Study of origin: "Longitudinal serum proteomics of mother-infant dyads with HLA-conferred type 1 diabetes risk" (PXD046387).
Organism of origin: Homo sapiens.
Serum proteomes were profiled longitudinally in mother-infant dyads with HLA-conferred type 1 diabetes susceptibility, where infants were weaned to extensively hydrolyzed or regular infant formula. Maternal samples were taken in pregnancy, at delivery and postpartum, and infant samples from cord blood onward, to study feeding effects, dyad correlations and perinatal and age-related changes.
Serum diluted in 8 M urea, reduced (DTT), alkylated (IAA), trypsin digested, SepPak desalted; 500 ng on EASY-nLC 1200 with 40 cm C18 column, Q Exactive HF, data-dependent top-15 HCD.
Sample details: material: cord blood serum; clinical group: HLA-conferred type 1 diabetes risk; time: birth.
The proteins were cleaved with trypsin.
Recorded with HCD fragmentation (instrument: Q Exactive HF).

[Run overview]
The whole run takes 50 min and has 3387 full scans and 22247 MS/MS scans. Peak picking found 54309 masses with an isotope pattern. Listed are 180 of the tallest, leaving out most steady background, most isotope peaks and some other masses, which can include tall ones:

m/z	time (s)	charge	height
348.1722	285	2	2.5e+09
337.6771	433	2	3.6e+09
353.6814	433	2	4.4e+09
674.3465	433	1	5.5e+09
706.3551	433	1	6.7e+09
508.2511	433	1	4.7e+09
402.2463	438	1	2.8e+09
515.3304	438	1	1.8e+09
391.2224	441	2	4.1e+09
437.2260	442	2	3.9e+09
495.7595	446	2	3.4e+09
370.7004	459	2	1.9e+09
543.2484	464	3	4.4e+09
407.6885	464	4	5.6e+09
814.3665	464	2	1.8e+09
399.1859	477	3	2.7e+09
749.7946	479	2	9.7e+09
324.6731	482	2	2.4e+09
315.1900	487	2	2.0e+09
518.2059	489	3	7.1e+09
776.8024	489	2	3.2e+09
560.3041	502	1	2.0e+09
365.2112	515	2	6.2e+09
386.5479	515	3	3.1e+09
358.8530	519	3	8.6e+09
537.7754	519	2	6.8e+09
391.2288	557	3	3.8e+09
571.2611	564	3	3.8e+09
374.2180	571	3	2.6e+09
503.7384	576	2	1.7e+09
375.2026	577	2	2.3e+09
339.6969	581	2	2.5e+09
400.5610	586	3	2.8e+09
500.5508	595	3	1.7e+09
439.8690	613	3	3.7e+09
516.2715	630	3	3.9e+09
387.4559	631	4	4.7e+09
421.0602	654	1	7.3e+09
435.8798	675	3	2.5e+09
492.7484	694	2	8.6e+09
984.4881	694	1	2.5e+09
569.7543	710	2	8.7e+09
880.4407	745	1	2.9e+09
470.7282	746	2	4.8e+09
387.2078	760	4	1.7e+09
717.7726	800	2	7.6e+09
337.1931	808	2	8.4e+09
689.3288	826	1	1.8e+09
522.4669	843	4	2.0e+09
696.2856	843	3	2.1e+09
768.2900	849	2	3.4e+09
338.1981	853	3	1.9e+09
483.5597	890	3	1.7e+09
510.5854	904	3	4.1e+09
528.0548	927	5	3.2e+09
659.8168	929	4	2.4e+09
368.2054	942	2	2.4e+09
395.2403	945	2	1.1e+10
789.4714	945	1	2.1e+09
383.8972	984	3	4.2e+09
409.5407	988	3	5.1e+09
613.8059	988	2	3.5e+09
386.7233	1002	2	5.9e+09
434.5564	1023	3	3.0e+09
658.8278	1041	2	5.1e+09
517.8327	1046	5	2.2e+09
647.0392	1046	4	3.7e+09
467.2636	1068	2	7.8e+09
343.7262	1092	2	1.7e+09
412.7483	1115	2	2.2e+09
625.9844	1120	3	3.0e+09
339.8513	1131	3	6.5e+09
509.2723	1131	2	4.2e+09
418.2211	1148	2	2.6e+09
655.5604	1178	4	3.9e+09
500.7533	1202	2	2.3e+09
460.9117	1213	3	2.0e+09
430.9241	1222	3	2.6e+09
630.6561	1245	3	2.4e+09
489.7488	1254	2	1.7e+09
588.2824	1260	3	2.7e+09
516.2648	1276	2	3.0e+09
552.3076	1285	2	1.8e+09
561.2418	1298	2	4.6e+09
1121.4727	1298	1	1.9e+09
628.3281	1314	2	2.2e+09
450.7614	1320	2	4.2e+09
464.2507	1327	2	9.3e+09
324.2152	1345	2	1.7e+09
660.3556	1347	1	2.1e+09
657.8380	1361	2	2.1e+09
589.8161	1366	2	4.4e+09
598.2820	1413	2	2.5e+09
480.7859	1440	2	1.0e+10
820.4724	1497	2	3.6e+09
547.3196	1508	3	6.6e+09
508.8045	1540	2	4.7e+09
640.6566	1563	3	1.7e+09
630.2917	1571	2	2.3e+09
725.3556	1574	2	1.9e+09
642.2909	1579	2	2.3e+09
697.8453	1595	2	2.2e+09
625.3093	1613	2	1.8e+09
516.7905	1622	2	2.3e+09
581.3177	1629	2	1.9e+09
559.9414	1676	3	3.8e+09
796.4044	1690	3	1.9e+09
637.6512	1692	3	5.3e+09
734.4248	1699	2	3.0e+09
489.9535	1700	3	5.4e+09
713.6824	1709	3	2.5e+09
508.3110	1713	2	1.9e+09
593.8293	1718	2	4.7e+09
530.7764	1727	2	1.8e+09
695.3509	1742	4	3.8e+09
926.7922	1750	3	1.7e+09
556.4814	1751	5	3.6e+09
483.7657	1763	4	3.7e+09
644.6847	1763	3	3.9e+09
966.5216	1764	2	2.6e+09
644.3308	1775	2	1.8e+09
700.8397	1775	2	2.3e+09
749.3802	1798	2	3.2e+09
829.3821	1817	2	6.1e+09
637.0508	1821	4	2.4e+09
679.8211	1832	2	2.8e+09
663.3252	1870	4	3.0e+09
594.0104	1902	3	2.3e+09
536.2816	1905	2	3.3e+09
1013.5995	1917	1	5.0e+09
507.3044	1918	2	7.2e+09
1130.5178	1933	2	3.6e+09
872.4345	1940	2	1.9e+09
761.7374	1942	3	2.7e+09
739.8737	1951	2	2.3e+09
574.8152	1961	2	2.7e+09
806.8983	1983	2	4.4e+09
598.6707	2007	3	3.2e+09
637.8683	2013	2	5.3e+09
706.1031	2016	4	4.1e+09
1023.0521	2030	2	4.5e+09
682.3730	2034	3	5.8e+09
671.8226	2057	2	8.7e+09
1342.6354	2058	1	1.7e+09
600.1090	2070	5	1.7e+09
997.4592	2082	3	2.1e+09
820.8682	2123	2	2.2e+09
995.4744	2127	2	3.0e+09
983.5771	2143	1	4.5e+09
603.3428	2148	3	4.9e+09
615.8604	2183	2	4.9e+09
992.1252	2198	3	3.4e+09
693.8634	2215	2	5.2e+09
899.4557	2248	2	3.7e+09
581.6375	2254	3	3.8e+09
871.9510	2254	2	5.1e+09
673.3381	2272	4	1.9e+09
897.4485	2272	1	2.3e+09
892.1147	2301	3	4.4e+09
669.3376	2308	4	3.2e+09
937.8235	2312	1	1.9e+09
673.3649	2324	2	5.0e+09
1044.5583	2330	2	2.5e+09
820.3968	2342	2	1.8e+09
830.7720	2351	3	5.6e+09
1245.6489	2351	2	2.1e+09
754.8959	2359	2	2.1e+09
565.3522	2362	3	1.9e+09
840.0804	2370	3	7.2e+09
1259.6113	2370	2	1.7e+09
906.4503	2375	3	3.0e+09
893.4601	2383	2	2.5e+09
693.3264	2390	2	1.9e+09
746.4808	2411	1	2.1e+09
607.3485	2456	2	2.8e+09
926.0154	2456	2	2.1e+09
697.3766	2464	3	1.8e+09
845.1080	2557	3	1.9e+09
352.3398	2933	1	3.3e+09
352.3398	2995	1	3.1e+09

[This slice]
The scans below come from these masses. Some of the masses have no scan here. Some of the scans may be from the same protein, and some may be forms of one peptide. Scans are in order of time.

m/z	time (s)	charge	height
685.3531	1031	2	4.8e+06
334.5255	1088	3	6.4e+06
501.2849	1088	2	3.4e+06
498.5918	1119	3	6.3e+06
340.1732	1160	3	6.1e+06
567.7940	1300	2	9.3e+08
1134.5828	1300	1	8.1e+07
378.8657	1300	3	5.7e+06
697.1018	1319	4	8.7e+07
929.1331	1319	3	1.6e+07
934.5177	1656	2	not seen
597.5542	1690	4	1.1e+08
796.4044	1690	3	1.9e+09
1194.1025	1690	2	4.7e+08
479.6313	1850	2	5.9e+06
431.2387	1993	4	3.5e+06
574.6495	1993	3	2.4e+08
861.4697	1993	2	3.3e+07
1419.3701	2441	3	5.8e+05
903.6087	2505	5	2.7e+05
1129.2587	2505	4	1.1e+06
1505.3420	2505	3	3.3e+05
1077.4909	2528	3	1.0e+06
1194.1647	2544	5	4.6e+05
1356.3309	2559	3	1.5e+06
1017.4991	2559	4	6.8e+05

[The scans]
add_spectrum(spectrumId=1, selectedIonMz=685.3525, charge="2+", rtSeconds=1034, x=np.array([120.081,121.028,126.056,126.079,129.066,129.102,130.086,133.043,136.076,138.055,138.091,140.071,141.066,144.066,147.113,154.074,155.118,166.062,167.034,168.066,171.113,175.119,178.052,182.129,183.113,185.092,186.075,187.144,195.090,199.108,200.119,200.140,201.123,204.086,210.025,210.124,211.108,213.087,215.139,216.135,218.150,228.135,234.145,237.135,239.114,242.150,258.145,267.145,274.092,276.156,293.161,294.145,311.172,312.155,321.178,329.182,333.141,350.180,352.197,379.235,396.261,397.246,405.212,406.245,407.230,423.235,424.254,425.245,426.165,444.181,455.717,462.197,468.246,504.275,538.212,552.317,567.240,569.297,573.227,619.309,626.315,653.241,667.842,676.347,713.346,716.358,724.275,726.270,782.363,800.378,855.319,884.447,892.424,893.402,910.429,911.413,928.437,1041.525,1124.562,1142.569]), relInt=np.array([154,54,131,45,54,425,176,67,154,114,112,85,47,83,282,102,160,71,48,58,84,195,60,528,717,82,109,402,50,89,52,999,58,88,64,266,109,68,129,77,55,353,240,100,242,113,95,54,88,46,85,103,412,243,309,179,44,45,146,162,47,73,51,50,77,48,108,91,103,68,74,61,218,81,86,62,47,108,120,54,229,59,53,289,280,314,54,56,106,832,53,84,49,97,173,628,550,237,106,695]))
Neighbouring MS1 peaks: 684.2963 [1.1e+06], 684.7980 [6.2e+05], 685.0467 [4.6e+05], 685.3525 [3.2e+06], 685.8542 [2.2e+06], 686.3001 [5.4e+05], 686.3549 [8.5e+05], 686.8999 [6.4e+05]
Interpretation: QVTIQSSGTFSSK (almost certain, 99%)
Protein: Alpha-2-macroglobulin (A2M, P01023)
Ion assignments:
- 147.11: y1
- 234.15: y2
- 321.18: y3
- 468.25: y4
- 569.30: y5
- 626.32: y6
- 713.35: y7
- 800.38: y8
- 928.44: y9
- 1041.53: y10
- 1142.57: y11
- 228.14: b2
- 329.18: b3
- 129.10: y1-H2O
- 130.09: y1-NH3
- 216.14: y2-H2O
- 782.36: y8-H2O
- 910.43: y9-H2O
- 911.41: y9-NH3
- 455.72: y9-H2O^2+
- 1124.56: y11-H2O
- 210.12: b2-H2O
- 211.11: b2-NH3
- 311.17: b3-H2O
- 312.16: b3-NH3
- 424.25: b4-H2O
- 425.25: b4-NH3
- 552.32: b5-H2O
- 884.45: b9-H2O
- 200.14: a2
- 676.35: prec-H2O^2+
- 183.11: int. VT-H2O
- 187.14: int. TI-CO
- 201.12: int. VT
- 215.14: int. TI
- 242.15: int. IQ
- 333.14: int. SSGT
- 120.08: imm. F

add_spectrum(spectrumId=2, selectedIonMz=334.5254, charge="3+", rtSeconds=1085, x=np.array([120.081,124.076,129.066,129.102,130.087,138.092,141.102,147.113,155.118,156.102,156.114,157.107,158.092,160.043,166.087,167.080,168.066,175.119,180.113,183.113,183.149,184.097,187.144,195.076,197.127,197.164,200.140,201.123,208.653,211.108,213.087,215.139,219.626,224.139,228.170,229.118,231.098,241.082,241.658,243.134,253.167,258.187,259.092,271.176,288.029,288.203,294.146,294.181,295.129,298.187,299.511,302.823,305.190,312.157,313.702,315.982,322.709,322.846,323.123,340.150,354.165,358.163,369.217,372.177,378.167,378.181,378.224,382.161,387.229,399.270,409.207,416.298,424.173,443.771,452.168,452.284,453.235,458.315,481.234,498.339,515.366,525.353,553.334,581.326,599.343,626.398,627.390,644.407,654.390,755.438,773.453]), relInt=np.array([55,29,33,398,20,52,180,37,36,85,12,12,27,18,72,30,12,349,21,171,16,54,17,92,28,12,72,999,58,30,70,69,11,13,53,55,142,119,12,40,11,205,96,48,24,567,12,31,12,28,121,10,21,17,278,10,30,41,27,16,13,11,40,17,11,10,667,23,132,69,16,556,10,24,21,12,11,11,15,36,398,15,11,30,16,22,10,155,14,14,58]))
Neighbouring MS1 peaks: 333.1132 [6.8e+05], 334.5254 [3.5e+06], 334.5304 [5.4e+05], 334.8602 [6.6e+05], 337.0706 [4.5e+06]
Interpretation: EVEDLKLR (almost certain, 98%)
Protein: Tax1-binding protein 1 (TAX1BP1, Q86VP1)
Ion assignments:
- 175.12: y1
- 288.20: y2
- 416.30: y3
- 208.65: y3^2+
- 644.41: y5
- 322.71: y5^2+
- 773.45: y6
- 387.23: y6^2+
- 229.12: b2
- 358.16: b3
- 157.11: y1-H2O
- 158.09: y1-NH3
- 271.18: y2-NH3
- 399.27: y3-NH3
- 200.14: y3-NH3^2+
- 626.40: y5-H2O
- 313.70: y5-H2O^2+
- 755.44: y6-H2O
- 378.22: y6-H2O^2+
- 211.11: b2-H2O
- 340.15: b3-H2O
- 201.12: a2

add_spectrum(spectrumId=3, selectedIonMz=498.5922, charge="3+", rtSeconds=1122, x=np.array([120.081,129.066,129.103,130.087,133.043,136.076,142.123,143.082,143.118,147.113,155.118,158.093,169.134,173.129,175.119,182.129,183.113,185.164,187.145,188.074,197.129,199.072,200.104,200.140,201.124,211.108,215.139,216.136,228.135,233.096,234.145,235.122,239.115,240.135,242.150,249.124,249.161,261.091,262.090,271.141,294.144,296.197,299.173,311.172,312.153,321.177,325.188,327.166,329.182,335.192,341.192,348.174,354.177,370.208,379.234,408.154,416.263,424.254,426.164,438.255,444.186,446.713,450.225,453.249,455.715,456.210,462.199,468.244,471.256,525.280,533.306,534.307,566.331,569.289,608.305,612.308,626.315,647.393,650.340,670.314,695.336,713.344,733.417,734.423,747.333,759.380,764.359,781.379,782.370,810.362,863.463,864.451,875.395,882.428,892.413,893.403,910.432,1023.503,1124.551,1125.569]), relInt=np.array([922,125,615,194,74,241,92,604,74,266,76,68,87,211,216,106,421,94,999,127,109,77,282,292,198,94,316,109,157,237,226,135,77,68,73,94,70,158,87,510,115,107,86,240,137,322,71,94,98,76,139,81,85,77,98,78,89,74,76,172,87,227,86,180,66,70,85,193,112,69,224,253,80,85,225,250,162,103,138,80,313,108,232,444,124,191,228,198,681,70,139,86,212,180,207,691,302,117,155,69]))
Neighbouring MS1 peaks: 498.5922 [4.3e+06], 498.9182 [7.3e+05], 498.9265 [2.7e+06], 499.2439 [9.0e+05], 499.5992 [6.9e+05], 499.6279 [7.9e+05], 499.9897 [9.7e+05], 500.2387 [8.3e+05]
Compared with scan 1, this peptide measures about 124.06 Da heavier. Shared peaks include scan 1's y1, y2, y3, y4, y5 and y6.
Interpretation: AAQVTIQSS[-18.0106]GTFSSK (about even, 50%); alternatively AAQVTIQS[-18.0106]SGTFSSK (less likely, 35%)
Protein: Alpha-2-macroglobulin (A2M, P01023)
Ion assignments, assuming the first:
- 147.11: y1
- 234.15: y2
- 321.18: y3
- 468.24: y4
- 569.29: y5
- 626.32: y6
- 695.34: y7
- 348.17: y7^2+
- 782.37: y8
- 910.43: y9
- 455.72: y9^2+
- 1023.50: y10
- 1124.55: y11
- 612.31: y12^2+
- 143.08: b2
- 271.14: b3
- 370.21: b4
- 471.26: b5
- 129.10: y1-H2O
- 130.09: y1-NH3
- 216.14: y2-H2O
- 608.31: y6-H2O
- 764.36: y8-H2O
- 892.41: y9-H2O
- 893.40: y9-NH3
- 446.71: y9-H2O^2+
- 453.25: b5-H2O
- 566.33: b6-H2O
- 173.13: int. VT-CO
- 183.11: int. VT-H2O
- 187.15: int. TI-CO
- 197.13: int. TI-H2O
- 200.10: int. AQ
- 200.14: int. QV-CO
- 201.12: int. VT
- 215.14: int. TI
- 228.14: int. QV
- 242.15: int. IQ
- 249.12: int. TF
- 299.17: int. AQV
- 311.17: int. QVT-H2O
- 329.18: int. QVT
- 120.08: imm. F

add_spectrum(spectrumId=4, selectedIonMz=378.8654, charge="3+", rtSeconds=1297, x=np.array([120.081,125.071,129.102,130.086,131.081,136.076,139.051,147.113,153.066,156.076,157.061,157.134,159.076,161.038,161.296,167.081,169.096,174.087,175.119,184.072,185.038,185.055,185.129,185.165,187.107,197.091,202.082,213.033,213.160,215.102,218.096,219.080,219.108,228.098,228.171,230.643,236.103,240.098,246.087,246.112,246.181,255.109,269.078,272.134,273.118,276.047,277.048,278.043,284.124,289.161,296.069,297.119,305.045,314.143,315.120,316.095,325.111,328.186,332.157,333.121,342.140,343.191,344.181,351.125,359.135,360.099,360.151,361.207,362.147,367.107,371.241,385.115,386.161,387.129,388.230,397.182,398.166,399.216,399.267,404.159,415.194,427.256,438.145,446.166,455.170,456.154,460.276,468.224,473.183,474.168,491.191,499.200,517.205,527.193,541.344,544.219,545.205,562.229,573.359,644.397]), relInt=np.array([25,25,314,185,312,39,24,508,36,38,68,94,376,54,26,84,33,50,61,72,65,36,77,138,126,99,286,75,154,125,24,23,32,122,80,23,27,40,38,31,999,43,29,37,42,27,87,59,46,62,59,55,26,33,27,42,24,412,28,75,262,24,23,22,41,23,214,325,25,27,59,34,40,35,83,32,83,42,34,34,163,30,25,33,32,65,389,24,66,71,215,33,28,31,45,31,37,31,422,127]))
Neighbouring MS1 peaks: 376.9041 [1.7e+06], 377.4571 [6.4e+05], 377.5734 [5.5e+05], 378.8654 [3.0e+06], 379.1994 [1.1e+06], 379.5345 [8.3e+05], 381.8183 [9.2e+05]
Interpretation: SASNMAIVDVK (almost certain, 99%)
Protein: Alpha-2-macroglobulin (A2M, P01023)
Ion assignments:
- 147.11: y1
- 246.18: y2
- 361.21: y3
- 460.28: y4
- 230.64: y4^2+
- 573.36: y5
- 644.40: y6
- 159.08: b2
- 360.15: b4
- 491.19: b5
- 562.23: b6
- 129.10: y1-H2O
- 130.09: y1-NH3
- 228.17: y2-H2O
- 344.18: y3-NH3
- 228.10: b3-H2O
- 342.14: b4-H2O
- 473.18: b5-H2O
- 474.17: b5-NH3
- 544.22: b6-H2O
- 545.21: b6-NH3
- 131.08: a2
- 332.16: a4
- 157.13: int. AI-CO
- 174.09: int. SN-CO
- 184.07: int. SN-H2O
- 185.13: int. AI
- 185.17: int. IV-CO
- 187.11: int. VD-CO
- 202.08: int. SN
- 213.16: int. IV
- 215.10: int. VD
- 255.11: int. ASN-H2O
- 273.12: int. ASN
- 328.19: int. IVD
- 333.12: int. SNM
- 404.16: int. ASNM
- 427.26: int. IVDV

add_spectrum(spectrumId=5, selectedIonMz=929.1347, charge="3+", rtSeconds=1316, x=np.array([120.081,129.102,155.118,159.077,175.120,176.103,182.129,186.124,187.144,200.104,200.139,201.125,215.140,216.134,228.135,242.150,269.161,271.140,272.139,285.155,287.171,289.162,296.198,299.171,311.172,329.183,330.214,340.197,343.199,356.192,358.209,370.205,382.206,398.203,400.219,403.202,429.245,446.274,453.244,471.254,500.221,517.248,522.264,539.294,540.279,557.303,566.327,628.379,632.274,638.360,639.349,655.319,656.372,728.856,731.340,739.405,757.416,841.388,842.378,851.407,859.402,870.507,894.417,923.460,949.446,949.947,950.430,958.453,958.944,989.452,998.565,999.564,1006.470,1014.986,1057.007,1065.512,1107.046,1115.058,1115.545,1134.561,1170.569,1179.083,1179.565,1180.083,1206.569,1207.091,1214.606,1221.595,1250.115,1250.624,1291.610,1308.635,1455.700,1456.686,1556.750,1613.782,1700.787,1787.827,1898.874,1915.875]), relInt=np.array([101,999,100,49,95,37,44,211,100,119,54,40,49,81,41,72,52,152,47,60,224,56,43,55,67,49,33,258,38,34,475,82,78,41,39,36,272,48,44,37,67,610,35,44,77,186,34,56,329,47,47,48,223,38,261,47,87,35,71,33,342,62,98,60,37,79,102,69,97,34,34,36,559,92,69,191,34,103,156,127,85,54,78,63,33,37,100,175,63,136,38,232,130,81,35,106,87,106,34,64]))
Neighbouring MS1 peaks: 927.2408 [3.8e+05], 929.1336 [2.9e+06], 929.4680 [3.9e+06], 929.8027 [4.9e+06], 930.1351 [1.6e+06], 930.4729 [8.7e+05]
Interpretation: TGKAAQVTIQSSGTFSSKFQVDNNNR (almost certain, 99%)
Protein: Alpha-2-macroglobulin (A2M, P01023)
Ion assignments:
- 175.12: y1
- 289.16: y2
- 403.20: y3
- 517.25: y4
- 632.27: y5
- 731.34: y6
- 859.40: y7
- 1006.47: y8
- 1134.56: y9
- 1221.60: y10
- 1308.64: y11
- 1455.70: y12
- 1556.75: y13
- 1613.78: y14
- 1700.79: y15
- 1787.83: y16
- 894.42: y16^2+
- 1915.88: y17
- 958.45: y17^2+
- 1014.99: y18^2+
- 1065.51: y19^2+
- 1115.06: y20^2+
- 1179.08: y21^2+
- 1214.61: y22^2+
- 1250.12: y23^2+
- 159.08: b2
- 287.17: b3
- 358.21: b4
- 429.25: b5
- 557.30: b6
- 656.37: b7
- 757.42: b8
- 870.51: b9
- 998.57: b10
- 272.14: y2-NH3
- 500.22: y4-NH3
- 841.39: y7-H2O
- 842.38: y7-NH3
- 989.45: y8-NH3
- 1291.61: y11-NH3
- 1898.87: y17-NH3
- 949.45: y17-H2O^2+
- 949.95: y17-NH3^2+
- 1057.01: y19-NH3^2+
- 1170.57: y21-NH3^2+
- 269.16: b3-H2O
- 340.20: b4-H2O
- 539.29: b6-H2O
- 540.28: b6-NH3
- 638.36: b7-H2O
- 639.35: b7-NH3
- 739.41: b8-H2O
- 370.21: b8-H2O^2+
- 330.21: a4
- 628.38: a7
- 923.46: prec-NH3^3+
- 186.12: int. GK
- 187.14: int. TI-CO
- 200.10: int. AQ
- 200.14: int. KA
- 201.13: int. VT
- 215.14: int. TI
- 216.13: int. SK
- 228.14: int. QV
- 242.15: int. IQ
- 271.14: int. AAQ
- 299.17: int. AQV
- 311.17: int. QVT-H2O
- 329.18: int. QVT
- 343.20: int. TIQ
- 400.22: int. AQVT
- 120.08: imm. F
- 999.56: b10 isotope
- 1250.62: y23^2+ isotope

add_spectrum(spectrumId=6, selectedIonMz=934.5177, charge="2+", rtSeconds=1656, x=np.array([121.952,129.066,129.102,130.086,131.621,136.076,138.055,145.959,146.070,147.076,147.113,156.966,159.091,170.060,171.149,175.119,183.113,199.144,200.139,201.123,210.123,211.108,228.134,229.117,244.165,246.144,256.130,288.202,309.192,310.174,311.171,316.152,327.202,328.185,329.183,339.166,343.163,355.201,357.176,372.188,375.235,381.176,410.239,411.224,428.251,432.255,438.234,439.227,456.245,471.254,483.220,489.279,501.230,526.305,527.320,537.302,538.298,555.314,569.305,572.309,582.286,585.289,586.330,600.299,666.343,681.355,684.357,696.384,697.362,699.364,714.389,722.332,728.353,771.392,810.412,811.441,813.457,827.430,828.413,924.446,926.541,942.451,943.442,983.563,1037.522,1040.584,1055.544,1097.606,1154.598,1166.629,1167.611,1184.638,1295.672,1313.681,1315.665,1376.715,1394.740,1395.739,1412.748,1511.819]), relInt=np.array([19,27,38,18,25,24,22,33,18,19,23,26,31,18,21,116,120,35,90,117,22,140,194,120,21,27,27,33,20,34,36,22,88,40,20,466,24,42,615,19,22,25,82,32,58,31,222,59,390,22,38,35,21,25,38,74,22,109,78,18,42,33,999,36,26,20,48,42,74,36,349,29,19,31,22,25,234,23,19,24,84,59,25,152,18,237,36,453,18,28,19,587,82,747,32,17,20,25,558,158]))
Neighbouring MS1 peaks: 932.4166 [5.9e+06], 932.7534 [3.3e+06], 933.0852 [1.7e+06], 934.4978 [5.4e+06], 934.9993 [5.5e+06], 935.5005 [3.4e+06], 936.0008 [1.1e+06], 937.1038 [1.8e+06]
Interpretation: EVKVVESGGGLVQPGGSLR (almost certain, 99%)
Ion assignments:
- 175.12: y1
- 288.20: y2
- 375.24: y3
- 432.26: y4
- 489.28: y5
- 586.33: y6
- 714.39: y7
- 813.46: y8
- 926.54: y9
- 983.56: y10
- 1040.58: y11
- 1097.61: y12
- 1184.64: y13
- 1313.68: y14
- 1412.75: y15
- 1511.82: y16
- 229.12: b2
- 569.31: y6-NH3
- 696.38: y7-H2O
- 697.36: y7-NH3
- 1166.63: y13-H2O
- 1167.61: y13-NH3
- 1295.67: y14-H2O
- 1394.74: y15-H2O
- 211.11: b2-H2O
- 201.12: a2
- 171.15: int. VV-CO
- 199.14: int. VV
- 200.14: int. VQ-CO
- 228.13: int. VQ
- 310.17: int. VVE-H2O
- 316.15: int. VES
- 327.20: int. GGLV
- 328.19: int. VVE
- 1395.74: y15-H2O isotope

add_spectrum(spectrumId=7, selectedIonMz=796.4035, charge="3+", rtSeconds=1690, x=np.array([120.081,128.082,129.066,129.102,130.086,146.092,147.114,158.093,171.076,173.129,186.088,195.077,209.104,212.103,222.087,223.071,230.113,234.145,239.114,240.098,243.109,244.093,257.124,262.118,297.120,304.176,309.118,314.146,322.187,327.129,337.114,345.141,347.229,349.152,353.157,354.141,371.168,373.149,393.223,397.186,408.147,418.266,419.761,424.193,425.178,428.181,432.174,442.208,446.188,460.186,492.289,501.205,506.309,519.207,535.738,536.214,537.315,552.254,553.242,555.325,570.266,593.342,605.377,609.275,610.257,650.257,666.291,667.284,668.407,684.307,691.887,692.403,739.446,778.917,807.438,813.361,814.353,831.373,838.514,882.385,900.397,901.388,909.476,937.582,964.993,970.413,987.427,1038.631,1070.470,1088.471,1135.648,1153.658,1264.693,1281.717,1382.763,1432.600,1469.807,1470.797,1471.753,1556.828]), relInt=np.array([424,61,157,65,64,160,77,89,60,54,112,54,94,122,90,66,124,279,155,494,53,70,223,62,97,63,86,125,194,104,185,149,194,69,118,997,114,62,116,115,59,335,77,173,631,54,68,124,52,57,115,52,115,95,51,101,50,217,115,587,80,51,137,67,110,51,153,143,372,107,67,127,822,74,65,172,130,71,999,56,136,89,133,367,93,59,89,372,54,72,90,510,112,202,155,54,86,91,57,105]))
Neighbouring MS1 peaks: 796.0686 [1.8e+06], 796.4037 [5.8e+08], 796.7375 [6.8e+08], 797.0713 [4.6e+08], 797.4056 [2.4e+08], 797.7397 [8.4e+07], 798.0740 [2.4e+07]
Interpretation: QQNAQGGFSSTQDTVVALHALSK (almost certain, 99%)
Protein: Alpha-2-macroglobulin (A2M, P01023)
Ion assignments:
- 147.11: y1
- 234.15: y2
- 347.23: y3
- 418.27: y4
- 555.33: y5
- 668.41: y6
- 739.45: y7
- 838.51: y8
- 419.76: y8^2+
- 937.58: y9
- 1038.63: y10
- 1153.66: y11
- 1281.72: y12
- 1382.76: y13
- 691.89: y13^2+
- 1469.81: y14
- 1556.83: y15
- 778.92: y15^2+
- 909.48: y18^2+
- 257.12: b2
- 371.17: b3
- 442.21: b4
- 570.27: b5
- 684.31: b7
- 831.37: b8
- 129.10: y1-H2O
- 130.09: y1-NH3
- 537.32: y5-H2O
- 1135.65: y11-H2O
- 1264.69: y12-NH3
- 964.99: y19-NH3^2+
- 239.11: b2-H2O
- 240.10: b2-NH3
- 353.16: b3-H2O
- 354.14: b3-NH3
- 424.19: b4-H2O
- 425.18: b4-NH3
- 552.25: b5-H2O
- 553.24: b5-NH3
- 609.28: b6-H2O
- 610.26: b6-NH3
- 666.29: b7-H2O
- 667.28: b7-NH3
- 813.36: b8-H2O
- 814.35: b8-NH3
- 900.40: b9-H2O
- 901.39: b9-NH3
- 987.43: b10-H2O
- 1088.47: b11-H2O
- 1432.60: b14-H2O
- 158.09: int. NA-CO
- 186.09: int. NA
- 209.10: int. HA
- 212.10: int. TQ-H2O
- 230.11: int. TQ
- 243.11: int. QN
- 244.09: int. QD
- 262.12: int. GGF
- 314.15: int. QNA
- 322.19: int. ALH
- 327.13: int. TQD-H2O
- 345.14: int. TQD
- 349.15: int. GGFS
- 393.22: int. ALHA
- 432.17: int. STQD
- 446.19: int. TQDT
- 120.08: imm. F
- 1470.80: y14 isotope

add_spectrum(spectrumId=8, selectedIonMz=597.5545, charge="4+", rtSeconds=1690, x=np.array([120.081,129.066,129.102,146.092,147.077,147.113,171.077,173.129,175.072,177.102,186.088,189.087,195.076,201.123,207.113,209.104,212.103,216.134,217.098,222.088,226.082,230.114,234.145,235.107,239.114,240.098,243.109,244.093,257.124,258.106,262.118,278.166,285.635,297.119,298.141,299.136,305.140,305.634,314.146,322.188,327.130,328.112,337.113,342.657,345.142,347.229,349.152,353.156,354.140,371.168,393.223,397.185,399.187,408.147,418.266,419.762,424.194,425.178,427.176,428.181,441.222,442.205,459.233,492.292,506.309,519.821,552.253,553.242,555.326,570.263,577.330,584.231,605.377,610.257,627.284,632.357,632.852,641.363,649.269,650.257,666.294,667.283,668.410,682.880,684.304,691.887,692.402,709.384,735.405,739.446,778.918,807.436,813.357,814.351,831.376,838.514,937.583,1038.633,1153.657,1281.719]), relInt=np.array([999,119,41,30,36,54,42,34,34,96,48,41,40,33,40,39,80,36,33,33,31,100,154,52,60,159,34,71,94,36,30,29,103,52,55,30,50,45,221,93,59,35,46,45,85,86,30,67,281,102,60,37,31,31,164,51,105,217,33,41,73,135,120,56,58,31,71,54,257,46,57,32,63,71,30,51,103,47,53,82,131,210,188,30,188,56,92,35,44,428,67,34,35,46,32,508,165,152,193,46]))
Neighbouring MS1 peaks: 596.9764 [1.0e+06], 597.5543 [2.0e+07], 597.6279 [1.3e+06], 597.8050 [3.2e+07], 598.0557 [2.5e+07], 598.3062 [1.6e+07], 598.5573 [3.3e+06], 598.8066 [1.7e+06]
Same neutral mass as scan 7, at another charge and at about the same time. Recurring here: that scan's y8, y8^2+, y9, y10, y11, y12, y13^2+ and y15^2+.
Interpretation: QQNAQGGFSSTQDTVVALHALSK (almost certain, 99%)
Protein: Alpha-2-macroglobulin (A2M, P01023)
Ion assignments:
- 147.11: y1
- 234.15: y2
- 347.23: y3
- 418.27: y4
- 555.33: y5
- 278.17: y5^2+
- 668.41: y6
- 739.45: y7
- 838.51: y8
- 419.76: y8^2+
- 937.58: y9
- 1038.63: y10
- 519.82: y10^2+
- 1153.66: y11
- 577.33: y11^2+
- 1281.72: y12
- 641.36: y12^2+
- 691.89: y13^2+
- 735.41: y14^2+
- 778.92: y15^2+
- 257.12: b2
- 371.17: b3
- 442.21: b4
- 570.26: b5
- 627.28: b6
- 684.30: b7
- 831.38: b8
- 129.10: y1-H2O
- 216.13: y2-H2O
- 201.12: y4-NH3^2+
- 632.36: y12-H2O^2+
- 632.85: y12-NH3^2+
- 682.88: y13-H2O^2+
- 239.11: b2-H2O
- 240.10: b2-NH3
- 353.16: b3-H2O
- 354.14: b3-NH3
- 424.19: b4-H2O
- 425.18: b4-NH3
- 552.25: b5-H2O
- 553.24: b5-NH3
- 610.26: b6-NH3
- 666.29: b7-H2O
- 667.28: b7-NH3
- 813.36: b8-H2O
- 814.35: b8-NH3
- 147.08: int. SS-CO
- 171.08: int. ST-H2O
- 175.07: int. SS
- 186.09: int. NA
- 189.09: int. ST
- 207.11: int. FS-CO
- 209.10: int. HA
- 212.10: int. TQ-H2O
- 217.10: int. FS-H2O
- 230.11: int. TQ
- 235.11: int. FS
- 243.11: int. QN
- 244.09: int. QD
- 262.12: int. GGF
- 314.15: int. QNA
- 322.19: int. ALH
- 327.13: int. TQD-H2O
- 345.14: int. TQD
- 349.15: int. GGFS
- 393.22: int. ALHA
- 120.08: imm. F

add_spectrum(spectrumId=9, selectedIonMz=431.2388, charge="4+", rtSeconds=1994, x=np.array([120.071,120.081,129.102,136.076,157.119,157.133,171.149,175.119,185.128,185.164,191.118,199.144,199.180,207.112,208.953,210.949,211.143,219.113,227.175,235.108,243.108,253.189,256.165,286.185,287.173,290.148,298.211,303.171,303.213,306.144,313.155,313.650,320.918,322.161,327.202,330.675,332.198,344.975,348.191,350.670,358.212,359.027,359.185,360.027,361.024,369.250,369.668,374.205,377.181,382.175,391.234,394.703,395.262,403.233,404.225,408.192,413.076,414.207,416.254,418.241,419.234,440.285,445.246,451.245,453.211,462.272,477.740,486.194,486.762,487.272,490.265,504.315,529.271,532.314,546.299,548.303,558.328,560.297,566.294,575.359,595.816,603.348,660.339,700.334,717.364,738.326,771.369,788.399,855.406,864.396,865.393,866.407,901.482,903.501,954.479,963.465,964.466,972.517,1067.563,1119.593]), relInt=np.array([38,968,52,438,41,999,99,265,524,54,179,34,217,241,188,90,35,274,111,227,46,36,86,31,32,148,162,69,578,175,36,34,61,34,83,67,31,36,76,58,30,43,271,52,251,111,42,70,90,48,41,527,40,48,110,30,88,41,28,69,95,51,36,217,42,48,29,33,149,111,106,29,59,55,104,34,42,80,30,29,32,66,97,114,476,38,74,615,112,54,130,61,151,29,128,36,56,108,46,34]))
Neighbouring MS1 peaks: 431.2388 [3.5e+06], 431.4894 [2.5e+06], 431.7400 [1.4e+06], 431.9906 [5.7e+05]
Interpretation: ALLAYAFALAGNQDKR (almost certain, 99%)
Protein: Alpha-2-macroglobulin (A2M, P01023)
Ion assignments:
- 175.12: y1
- 303.21: y2
- 418.24: y3
- 546.30: y4
- 660.34: y5
- 330.68: y5^2+
- 717.36: y6
- 359.19: y6^2+
- 788.40: y7
- 394.70: y7^2+
- 901.48: y8
- 451.25: y8^2+
- 972.52: y9
- 486.76: y9^2+
- 1119.59: y10
- 560.30: y10^2+
- 595.82: y11^2+
- 185.13: b2
- 298.21: b3
- 369.25: b4
- 532.31: b5
- 603.35: b6
- 286.19: y2-NH3
- 529.27: y4-NH3
- 322.16: y5-NH3^2+
- 700.33: y6-NH3
- 350.67: y6-NH3^2+
- 771.37: y7-NH3
- 157.13: a2
- 504.32: a5
- 191.12: int. AF-CO
- 199.18: int. LL-CO
- 207.11: int. AY-CO
- 219.11: int. AF
- 227.18: int. LL
- 235.11: int. AY
- 243.11: int. NQ
- 256.17: int. ALA
- 290.15: int. AFA
- 306.14: int. AYA
- 332.20: int. FAL
- 348.19: int. LAY
- 382.18: int. YAF
- 403.23: int. AFAL
- 453.21: int. AYAF
- 120.08: imm. F
- 136.08: imm. Y

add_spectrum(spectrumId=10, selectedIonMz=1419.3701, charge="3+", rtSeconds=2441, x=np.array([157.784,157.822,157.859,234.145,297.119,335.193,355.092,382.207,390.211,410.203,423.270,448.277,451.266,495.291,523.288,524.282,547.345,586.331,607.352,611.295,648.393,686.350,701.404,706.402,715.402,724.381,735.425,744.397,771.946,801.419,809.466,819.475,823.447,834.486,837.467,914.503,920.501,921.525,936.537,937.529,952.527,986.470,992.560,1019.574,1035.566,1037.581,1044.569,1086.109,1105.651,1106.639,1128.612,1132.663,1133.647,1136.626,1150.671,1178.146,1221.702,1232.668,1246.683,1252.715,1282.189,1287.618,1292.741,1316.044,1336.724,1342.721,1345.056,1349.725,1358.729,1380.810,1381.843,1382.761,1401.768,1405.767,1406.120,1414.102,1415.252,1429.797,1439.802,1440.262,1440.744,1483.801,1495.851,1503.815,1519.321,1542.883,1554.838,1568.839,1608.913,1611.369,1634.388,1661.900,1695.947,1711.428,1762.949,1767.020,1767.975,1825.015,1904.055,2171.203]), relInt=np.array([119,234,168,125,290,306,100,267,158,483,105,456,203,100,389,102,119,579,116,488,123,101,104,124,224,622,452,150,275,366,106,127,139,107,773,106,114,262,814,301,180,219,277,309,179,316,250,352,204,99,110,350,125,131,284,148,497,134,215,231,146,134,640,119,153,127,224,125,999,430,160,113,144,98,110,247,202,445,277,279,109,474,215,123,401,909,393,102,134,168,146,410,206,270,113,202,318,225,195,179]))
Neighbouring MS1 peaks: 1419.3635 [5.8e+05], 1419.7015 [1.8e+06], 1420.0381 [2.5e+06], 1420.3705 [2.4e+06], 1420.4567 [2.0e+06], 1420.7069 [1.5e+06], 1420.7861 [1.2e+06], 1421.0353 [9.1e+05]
Interpretation: QGQIIYN[-17.0265]WQGAQSTQDEVAASAILTAQLDEELGGTPVQSR (less likely, 10%); alternatively Q[-17.0265]GQIIYNWQGAQSTQDEVAASAILTAQLDEELGGTPVQSR (less likely, 5%); alternatively QGQ[-17.0265]IIYNWQGAQSTQDEVAASAILTAQLDEELGGTPVQSR (less likely, 5%)
Protein: Gelsolin (GSN, P06396), if the peptide is right
Ion assignments, assuming the first:
- 390.21: y3
- 586.33: y5
- 744.40: y7
- 801.42: y8
- 914.50: y9
- 1287.62: y12
- 986.47: b8
- 297.12: b3-NH3
- 410.20: b4-NH3
- 523.29: b5-NH3
- 686.35: b6-NH3

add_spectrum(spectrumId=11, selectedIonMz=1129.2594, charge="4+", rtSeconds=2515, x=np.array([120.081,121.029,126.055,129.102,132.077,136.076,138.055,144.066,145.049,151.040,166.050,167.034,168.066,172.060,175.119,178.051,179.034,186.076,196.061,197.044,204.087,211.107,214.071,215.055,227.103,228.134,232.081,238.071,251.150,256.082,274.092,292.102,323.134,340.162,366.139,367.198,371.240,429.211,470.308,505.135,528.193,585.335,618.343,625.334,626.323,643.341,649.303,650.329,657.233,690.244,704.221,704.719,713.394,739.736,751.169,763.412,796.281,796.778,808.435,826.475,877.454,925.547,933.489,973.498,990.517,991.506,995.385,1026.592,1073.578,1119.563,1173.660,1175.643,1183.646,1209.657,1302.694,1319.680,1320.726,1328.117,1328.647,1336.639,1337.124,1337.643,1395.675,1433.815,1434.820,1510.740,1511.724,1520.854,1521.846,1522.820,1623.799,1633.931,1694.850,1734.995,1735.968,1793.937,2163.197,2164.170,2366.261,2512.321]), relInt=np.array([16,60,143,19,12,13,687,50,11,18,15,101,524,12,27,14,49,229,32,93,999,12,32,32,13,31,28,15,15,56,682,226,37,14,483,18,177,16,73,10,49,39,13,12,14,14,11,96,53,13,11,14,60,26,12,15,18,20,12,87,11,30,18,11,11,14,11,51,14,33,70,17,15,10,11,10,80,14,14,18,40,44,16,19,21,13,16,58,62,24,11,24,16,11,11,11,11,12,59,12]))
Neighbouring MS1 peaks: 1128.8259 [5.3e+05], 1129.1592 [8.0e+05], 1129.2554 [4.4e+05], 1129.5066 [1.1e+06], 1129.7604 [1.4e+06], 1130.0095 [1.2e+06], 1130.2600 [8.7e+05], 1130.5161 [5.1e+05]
Interpretation: VSN[+2350.8304]QTLSLFFTVLQDVPVR (highly likely, 90%)
Protein: Alpha-2-macroglobulin (A2M, P01023)
Ion assignments:
- 175.12: y1
- 371.24: y3
- 470.31: y4
- 585.34: y5
- 713.39: y6
- 826.48: y7
- 925.55: y8
- 1026.59: y9
- 1173.66: y10
- 1320.73: y11
- 1433.82: y12
- 1520.85: y13
- 1633.93: y14
- 1735.00: y15
- 429.21: b4
- 643.34: b6
- 990.52: b9
- 625.33: b6-H2O
- 973.50: b9-NH3
- 138.06: HexNAc fragment
- 144.07: HexNAc fragment
- 168.07: HexNAc-2H2O
- 186.08: HexNAc-H2O
- 204.09: HexNAc
- 274.09: NeuAc-H2O
- 292.10: NeuAc
- 366.14: HexHexNAc
- 528.19: Hex2HexNAc
- 657.23: HexHexNAcNeuAc
- 2163.20: Y0
- 2366.26: Y1
- 2512.32: Y1+Fuc
- 120.08: imm. F
- 1434.82: y12 isotope
- 1521.85: y13 isotope

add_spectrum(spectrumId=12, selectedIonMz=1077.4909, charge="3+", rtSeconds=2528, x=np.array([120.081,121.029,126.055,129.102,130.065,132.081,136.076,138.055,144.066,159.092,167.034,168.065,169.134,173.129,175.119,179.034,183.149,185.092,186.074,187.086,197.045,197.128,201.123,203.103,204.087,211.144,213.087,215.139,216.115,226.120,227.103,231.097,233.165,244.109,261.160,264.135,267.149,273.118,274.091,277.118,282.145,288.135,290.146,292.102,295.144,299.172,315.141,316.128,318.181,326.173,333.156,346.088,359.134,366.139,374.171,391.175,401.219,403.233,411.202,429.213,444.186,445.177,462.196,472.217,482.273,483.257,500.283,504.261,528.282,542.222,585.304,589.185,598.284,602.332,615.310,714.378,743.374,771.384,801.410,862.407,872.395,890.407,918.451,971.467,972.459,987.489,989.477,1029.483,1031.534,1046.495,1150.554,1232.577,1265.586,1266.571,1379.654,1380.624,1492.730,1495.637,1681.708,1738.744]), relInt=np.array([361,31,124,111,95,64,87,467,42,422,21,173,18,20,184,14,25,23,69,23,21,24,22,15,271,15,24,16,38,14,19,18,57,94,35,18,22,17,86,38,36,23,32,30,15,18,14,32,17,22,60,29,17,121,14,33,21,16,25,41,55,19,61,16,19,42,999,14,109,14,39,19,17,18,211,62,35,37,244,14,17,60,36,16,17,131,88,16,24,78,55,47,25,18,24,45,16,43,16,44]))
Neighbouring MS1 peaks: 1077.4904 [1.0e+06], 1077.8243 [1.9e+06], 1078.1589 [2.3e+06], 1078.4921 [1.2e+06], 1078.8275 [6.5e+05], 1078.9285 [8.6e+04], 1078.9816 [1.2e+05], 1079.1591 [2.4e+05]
Interpretation: QGFEPPSFVGWFLGWDDDYWSVDPLDR (almost certain, 99%)
Protein: Gelsolin (GSN, P06396)
Ion assignments:
- 175.12: y1
- 290.15: y2
- 403.23: y3
- 500.28: y4
- 615.31: y5
- 714.38: y6
- 801.41: y7
- 987.49: y8
- 1150.55: y9
- 1265.59: y10
- 1495.64: y12
- 1681.71: y13
- 1738.74: y14
- 333.16: b3
- 462.20: b4
- 890.41: b8
- 989.48: b9
- 1046.50: b10
- 1232.58: b11
- 1379.65: b12
- 1492.73: b13
- 273.12: y2-NH3
- 482.27: y4-H2O
- 483.26: y4-NH3
- 598.28: y5-NH3
- 316.13: b3-NH3
- 444.19: b4-H2O
- 445.18: b4-NH3
- 542.22: b5-NH3
- 872.40: b8-H2O
- 971.47: b9-H2O
- 862.41: a8
- 183.15: int. PL-CO
- 185.09: int. PS
- 211.14: int. PL
- 213.09: int. DP
- 216.12: int. GW-CO
- 227.10: int. EP
- 233.17: int. FL-CO
- 244.11: int. GW
- 261.16: int. FL
- 264.14: int. PPS-H2O
- 277.12: int. FE
- 282.15: int. PPS
- 318.18: int. FLG
- 326.17: int. DPL
- 346.09: int. DDD
- 359.13: int. GWD
- 374.17: int. FEP
- 391.18: int. GWF
- 429.21: int. PPSF
- 472.22: int. LGWD
- 504.26: int. GWFL
- 528.28: int. PPSFV
- 585.30: int. PPSFVG
- 120.08: imm. F
- 136.08: imm. Y
- 159.09: imm. W

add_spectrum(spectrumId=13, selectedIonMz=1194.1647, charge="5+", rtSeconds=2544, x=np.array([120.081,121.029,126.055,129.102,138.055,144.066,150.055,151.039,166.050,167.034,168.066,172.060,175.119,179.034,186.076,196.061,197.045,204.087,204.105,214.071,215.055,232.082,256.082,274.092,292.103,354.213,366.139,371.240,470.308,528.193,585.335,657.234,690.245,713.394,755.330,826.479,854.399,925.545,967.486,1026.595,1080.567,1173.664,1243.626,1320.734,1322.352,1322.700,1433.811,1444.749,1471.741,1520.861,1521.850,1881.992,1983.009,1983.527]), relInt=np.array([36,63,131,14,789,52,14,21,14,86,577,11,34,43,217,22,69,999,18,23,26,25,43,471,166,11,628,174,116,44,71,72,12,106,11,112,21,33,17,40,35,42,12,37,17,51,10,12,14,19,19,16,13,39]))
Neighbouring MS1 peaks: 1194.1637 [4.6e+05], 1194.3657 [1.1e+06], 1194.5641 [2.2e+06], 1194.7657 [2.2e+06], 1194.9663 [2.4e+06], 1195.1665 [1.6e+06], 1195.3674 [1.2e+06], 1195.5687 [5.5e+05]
Interpretation: none found

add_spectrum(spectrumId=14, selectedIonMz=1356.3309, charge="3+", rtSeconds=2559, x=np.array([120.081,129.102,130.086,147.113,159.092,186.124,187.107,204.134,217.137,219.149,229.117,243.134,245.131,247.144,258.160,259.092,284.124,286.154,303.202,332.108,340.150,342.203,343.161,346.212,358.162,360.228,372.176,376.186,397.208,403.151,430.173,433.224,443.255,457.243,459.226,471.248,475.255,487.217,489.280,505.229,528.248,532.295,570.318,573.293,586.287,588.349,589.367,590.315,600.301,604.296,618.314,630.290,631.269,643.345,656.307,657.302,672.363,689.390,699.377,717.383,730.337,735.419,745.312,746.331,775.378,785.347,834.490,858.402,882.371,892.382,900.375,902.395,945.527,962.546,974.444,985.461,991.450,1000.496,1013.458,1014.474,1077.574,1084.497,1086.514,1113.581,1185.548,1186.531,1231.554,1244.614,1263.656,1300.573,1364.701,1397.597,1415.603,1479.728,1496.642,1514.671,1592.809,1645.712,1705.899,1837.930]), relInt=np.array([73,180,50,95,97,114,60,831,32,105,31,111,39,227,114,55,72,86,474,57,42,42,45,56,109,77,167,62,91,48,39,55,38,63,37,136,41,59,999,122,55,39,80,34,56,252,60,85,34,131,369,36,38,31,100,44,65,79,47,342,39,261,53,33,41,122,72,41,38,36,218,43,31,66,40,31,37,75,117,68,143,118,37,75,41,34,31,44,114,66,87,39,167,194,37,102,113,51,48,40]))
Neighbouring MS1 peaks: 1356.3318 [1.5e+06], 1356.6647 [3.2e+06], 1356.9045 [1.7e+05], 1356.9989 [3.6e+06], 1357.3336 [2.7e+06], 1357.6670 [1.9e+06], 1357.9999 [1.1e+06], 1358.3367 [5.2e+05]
Interpretation: FVIEEVPGELMQEDLATDDVMLLDTWDQVFVWVGK (almost certain, 99%)
Protein: Gelsolin (GSN, P06396)
Ion assignments:
- 147.11: y1
- 204.13: y2
- 303.20: y3
- 588.35: y5
- 735.42: y6
- 834.49: y7
- 962.55: y8
- 1077.57: y9
- 1263.66: y10
- 1364.70: y11
- 1479.73: y12
- 1592.81: y13
- 1705.90: y14
- 247.14: b2
- 360.23: b3
- 618.31: b5
- 717.38: b6
- 1000.50: b9
- 1113.58: b10
- 1244.61: b11
- 129.10: y1-H2O
- 130.09: y1-NH3
- 186.12: y2-H2O
- 187.11: y2-NH3
- 945.53: y8-NH3
- 600.30: b5-H2O
- 699.38: b6-H2O
- 219.15: a2
- 590.32: a5
- 689.39: a6
- 217.14: int. LM-CO
- 229.12: int. EV
- 243.13: int. IE
- 245.13: int. LM
- 258.16: int. VW-CO
- 259.09: int. EE
- 284.12: int. PGE
- 286.15: int. VW
- 332.11: int. TDD
- 340.15: int. EEV-H2O
- 342.20: int. VIE
- 343.16: int. DQV
- 346.21: int. VFV
- 358.16: int. EEV
- 372.18: int. IEE
- 397.21: int. PGEL
- 430.17: int. WDQ
- 433.22: int. FVW
- 459.23: int. DVML
- 471.25: int. VIEE
- 528.25: int. PGELM
- 532.30: int. VFVW
- 656.31: int. PGELMQ
- 120.08: imm. F
- 159.09: imm. W

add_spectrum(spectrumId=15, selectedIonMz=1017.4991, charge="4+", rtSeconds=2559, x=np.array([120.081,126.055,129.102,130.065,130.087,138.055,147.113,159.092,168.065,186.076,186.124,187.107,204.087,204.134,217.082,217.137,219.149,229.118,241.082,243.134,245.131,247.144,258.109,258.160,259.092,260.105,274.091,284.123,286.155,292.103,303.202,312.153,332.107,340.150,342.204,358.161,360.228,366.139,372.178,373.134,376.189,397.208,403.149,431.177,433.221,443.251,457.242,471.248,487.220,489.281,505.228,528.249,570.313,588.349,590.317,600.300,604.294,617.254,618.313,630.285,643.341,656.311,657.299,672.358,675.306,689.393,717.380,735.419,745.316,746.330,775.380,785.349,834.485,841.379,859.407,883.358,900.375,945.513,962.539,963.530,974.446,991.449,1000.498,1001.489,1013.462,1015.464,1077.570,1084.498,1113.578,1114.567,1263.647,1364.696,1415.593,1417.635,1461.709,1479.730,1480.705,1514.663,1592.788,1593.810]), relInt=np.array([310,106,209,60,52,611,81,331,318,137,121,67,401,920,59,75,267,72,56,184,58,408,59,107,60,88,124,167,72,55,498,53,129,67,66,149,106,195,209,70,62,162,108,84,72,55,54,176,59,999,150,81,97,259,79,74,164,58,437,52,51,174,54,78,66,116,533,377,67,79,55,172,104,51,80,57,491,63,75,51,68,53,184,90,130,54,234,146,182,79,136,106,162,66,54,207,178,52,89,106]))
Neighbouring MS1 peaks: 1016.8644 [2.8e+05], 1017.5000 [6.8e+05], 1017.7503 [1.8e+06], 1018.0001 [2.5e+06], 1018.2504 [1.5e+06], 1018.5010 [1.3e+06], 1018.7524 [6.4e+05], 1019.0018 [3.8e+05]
Same neutral mass as scan 14, at another charge and at about the same time. Shared peaks include scan 14's y5, y6, y7, y8, y9, y10, y11 and y12.
Interpretation: FVIEEVPGELMQEDLATDDVMLLDTWDQVFVWVGK (almost certain, 99%)
Protein: Gelsolin (GSN, P06396)
Ion assignments:
- 147.11: y1
- 204.13: y2
- 303.20: y3
- 489.28: y4
- 588.35: y5
- 735.42: y6
- 834.49: y7
- 962.54: y8
- 1077.57: y9
- 1263.65: y10
- 1364.70: y11
- 1479.73: y12
- 247.14: b2
- 360.23: b3
- 618.31: b5
- 717.38: b6
- 1000.50: b9
- 1113.58: b10
- 129.10: y1-H2O
- 130.09: y1-NH3
- 186.12: y2-H2O
- 187.11: y2-NH3
- 945.51: y8-NH3
- 1461.71: y12-H2O
- 600.30: b5-H2O
- 219.15: a2
- 590.32: a5
- 217.08: int. TD
- 217.14: int. LM-CO
- 229.12: int. EV
- 241.08: int. EE-H2O
- 243.13: int. IE
- 245.13: int. LM
- 258.11: int. QE
- 258.16: int. VW-CO
- 259.09: int. EE
- 260.11: int. MQ
- 284.12: int. PGE
- 286.16: int. VW
- 332.11: int. TDD
- 340.15: int. EEV-H2O
- 342.20: int. VIE
- 358.16: int. EEV
- 372.18: int. IEE
- 373.13: int. QED
- 397.21: int. PGEL
- 431.18: int. TDDV
- 433.22: int. FVW
- 443.25: int. LLDT
- 471.25: int. VIEE
- 528.25: int. PGELM
- 120.08: imm. F
- 159.09: imm. W

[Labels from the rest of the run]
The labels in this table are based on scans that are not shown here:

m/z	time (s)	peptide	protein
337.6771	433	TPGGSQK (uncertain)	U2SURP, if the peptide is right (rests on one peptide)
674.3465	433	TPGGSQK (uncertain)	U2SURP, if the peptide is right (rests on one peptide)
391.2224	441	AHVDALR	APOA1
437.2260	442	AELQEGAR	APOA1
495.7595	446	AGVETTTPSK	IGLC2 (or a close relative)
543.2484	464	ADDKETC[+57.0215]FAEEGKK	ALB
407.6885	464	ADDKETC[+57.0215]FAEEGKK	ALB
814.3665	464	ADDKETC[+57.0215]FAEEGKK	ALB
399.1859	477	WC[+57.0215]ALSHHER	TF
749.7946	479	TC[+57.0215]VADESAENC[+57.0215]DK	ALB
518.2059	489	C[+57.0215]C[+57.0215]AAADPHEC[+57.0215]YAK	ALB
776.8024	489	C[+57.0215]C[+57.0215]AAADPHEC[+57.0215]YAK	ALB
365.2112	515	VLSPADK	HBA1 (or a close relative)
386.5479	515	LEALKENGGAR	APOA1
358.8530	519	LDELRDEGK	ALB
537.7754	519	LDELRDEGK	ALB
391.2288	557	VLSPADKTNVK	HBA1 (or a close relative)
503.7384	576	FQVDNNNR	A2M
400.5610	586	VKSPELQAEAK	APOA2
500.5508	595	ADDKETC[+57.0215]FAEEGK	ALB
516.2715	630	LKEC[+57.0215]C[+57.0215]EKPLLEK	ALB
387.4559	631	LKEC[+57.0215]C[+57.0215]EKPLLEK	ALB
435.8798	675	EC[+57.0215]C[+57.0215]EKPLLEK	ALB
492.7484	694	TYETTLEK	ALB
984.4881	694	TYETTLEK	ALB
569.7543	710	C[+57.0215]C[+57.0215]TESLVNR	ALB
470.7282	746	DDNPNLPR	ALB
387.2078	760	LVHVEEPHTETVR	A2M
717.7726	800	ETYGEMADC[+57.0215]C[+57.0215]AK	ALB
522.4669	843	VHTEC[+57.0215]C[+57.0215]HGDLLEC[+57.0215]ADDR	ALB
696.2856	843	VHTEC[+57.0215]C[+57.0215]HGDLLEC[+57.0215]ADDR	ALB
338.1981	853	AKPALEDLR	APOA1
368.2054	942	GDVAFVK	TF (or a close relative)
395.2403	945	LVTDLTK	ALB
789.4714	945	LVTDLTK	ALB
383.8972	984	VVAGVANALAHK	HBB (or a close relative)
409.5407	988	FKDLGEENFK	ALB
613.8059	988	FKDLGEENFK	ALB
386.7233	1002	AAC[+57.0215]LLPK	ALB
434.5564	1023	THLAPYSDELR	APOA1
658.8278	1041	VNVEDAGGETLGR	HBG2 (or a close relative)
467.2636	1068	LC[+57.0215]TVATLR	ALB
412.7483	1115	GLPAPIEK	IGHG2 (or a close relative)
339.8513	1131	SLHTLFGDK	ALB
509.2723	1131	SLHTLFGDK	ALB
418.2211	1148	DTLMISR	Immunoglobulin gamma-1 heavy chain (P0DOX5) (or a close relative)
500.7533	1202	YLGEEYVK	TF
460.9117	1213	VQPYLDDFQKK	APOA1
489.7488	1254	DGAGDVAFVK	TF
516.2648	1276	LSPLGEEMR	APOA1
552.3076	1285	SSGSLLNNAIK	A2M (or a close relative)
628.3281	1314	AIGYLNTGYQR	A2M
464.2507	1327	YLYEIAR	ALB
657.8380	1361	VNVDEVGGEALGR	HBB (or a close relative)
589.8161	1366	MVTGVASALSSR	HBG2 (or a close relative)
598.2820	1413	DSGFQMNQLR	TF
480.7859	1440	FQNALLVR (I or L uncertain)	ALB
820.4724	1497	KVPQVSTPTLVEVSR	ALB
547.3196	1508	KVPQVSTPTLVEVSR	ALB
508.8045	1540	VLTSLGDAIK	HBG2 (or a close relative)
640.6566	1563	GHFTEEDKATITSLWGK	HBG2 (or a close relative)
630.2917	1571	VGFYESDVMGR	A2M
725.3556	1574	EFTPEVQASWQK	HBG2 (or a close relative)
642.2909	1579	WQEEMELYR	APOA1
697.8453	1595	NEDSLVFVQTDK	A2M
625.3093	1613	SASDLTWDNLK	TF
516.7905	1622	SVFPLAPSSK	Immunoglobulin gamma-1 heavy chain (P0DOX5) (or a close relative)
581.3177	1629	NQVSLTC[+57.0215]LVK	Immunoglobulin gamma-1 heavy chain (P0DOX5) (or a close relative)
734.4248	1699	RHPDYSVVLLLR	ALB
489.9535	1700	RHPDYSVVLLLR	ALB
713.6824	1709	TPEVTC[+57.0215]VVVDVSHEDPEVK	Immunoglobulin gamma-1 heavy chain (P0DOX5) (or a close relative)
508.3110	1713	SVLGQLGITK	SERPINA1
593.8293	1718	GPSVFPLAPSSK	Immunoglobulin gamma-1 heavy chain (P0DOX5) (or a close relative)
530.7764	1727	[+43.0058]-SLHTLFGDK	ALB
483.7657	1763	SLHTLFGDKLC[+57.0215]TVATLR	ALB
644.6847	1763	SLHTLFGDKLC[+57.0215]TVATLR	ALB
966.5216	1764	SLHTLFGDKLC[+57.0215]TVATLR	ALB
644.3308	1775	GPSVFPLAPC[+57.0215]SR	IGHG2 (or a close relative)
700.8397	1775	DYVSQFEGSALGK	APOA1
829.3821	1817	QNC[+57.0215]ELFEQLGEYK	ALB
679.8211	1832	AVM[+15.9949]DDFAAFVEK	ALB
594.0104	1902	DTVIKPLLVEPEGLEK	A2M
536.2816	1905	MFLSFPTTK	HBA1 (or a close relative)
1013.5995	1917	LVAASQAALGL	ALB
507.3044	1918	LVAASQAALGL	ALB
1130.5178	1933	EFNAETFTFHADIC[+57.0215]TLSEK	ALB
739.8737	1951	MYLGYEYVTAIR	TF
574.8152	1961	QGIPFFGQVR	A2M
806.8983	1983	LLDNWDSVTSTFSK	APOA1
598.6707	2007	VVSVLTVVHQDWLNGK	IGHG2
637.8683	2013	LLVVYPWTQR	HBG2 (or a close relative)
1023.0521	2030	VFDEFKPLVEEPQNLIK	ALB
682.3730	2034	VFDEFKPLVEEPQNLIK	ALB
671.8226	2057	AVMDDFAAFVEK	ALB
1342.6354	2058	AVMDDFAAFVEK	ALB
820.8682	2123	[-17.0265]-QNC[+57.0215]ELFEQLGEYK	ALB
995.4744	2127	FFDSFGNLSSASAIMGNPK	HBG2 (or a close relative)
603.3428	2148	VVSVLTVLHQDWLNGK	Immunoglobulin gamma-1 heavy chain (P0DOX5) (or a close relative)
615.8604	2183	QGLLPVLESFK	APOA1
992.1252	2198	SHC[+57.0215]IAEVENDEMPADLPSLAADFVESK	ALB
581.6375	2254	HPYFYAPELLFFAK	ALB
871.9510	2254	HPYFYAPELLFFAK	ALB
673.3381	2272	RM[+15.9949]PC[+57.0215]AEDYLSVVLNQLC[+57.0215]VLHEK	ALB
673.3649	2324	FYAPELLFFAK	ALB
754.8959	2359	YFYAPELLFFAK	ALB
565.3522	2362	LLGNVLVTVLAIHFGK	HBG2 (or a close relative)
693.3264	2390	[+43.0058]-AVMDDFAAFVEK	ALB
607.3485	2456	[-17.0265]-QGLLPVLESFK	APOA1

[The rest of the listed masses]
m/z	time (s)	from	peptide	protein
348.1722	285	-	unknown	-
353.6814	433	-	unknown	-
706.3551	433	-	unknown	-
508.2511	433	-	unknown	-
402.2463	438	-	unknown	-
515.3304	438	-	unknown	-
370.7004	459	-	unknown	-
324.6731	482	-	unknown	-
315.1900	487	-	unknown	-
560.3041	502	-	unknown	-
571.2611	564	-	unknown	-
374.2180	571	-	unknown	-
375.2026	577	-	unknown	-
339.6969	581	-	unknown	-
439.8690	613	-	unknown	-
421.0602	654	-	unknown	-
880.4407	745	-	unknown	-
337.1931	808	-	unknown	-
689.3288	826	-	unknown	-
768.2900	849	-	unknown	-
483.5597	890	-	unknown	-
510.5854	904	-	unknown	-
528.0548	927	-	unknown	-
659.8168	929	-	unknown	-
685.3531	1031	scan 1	QVTIQSSGTFSSK	A2M
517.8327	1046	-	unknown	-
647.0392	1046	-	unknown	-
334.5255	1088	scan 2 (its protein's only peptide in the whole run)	EVEDLKLR	TAX1BP1 (rests on one peptide)
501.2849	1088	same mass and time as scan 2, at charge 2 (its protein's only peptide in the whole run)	EVEDLKLR	TAX1BP1 (rests on one peptide)
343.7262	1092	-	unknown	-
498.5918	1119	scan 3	AAQVTIQSS[-18.0106]GTFSSK (site uncertain)	A2M
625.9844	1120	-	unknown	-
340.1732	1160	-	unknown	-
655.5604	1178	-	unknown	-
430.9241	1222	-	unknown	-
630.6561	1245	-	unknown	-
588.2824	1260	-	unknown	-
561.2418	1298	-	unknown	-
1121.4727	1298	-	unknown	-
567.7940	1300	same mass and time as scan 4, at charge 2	SASNMAIVDVK	A2M
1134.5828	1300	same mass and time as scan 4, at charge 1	SASNMAIVDVK	A2M
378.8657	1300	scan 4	SASNMAIVDVK	A2M
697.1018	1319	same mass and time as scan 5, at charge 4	TGKAAQVTIQSSGTFSSKFQVDNNNR	A2M
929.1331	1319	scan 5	TGKAAQVTIQSSGTFSSKFQVDNNNR	A2M
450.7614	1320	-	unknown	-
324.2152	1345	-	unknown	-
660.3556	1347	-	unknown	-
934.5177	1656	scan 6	EVKVVESGGGLVQPGGSLR	-
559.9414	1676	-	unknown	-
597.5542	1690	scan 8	QQNAQGGFSSTQDTVVALHALSK	A2M
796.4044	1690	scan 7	QQNAQGGFSSTQDTVVALHALSK	A2M
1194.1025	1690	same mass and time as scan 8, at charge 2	QQNAQGGFSSTQDTVVALHALSK	A2M
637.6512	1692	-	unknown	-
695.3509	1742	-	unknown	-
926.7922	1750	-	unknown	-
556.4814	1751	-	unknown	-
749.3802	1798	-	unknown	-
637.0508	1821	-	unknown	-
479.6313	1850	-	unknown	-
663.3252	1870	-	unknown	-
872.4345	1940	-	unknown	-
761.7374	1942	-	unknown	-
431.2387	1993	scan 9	ALLAYAFALAGNQDKR	A2M
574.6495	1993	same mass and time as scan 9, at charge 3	ALLAYAFALAGNQDKR	A2M
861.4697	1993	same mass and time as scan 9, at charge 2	ALLAYAFALAGNQDKR	A2M
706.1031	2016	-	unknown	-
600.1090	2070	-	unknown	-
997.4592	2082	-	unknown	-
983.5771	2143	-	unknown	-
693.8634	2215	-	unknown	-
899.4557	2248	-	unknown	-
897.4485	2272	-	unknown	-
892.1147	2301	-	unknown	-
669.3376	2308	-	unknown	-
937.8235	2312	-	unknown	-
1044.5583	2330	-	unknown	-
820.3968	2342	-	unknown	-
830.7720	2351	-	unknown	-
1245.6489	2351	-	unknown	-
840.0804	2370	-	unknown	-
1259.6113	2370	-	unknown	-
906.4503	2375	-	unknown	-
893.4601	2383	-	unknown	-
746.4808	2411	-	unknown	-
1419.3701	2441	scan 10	QGQIIYN[-17.0265]WQGAQSTQDEVAASAILTAQLDEELGGTPVQSR (only a guess)	GSN, if the peptide is right
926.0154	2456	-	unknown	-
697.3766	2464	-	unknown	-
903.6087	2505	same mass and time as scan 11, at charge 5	VSN[+2350.8304]QTLSLFFTVLQDVPVR	A2M
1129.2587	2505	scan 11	VSN[+2350.8304]QTLSLFFTVLQDVPVR	A2M
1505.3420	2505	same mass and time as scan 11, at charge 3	VSN[+2350.8304]QTLSLFFTVLQDVPVR	A2M
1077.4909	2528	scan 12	QGFEPPSFVGWFLGWDDDYWSVDPLDR	GSN
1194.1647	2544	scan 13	unknown	-
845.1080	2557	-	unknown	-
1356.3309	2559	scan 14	FVIEEVPGELMQEDLATDDVMLLDTWDQVFVWVGK	GSN
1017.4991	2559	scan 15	FVIEEVPGELMQEDLATDDVMLLDTWDQVFVWVGK	GSN
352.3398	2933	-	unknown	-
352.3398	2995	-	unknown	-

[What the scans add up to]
- Scans 1, 3, 4, 5, 7, 8, 9 and 11: 7 peptides of Alpha-2-macroglobulin (A2M, P01023). These scans cover residues 1148-1163, 1241-1263, 1272-1297, 1374-1384 and 1422-1440 of its 1474 residues.
- Scans 12, 14 and 15: 2 peptides of Gelsolin (GSN, P06396). These scans cover residues 679-713 and 749-775 of its 782 residues. Scan 10 may belong here too.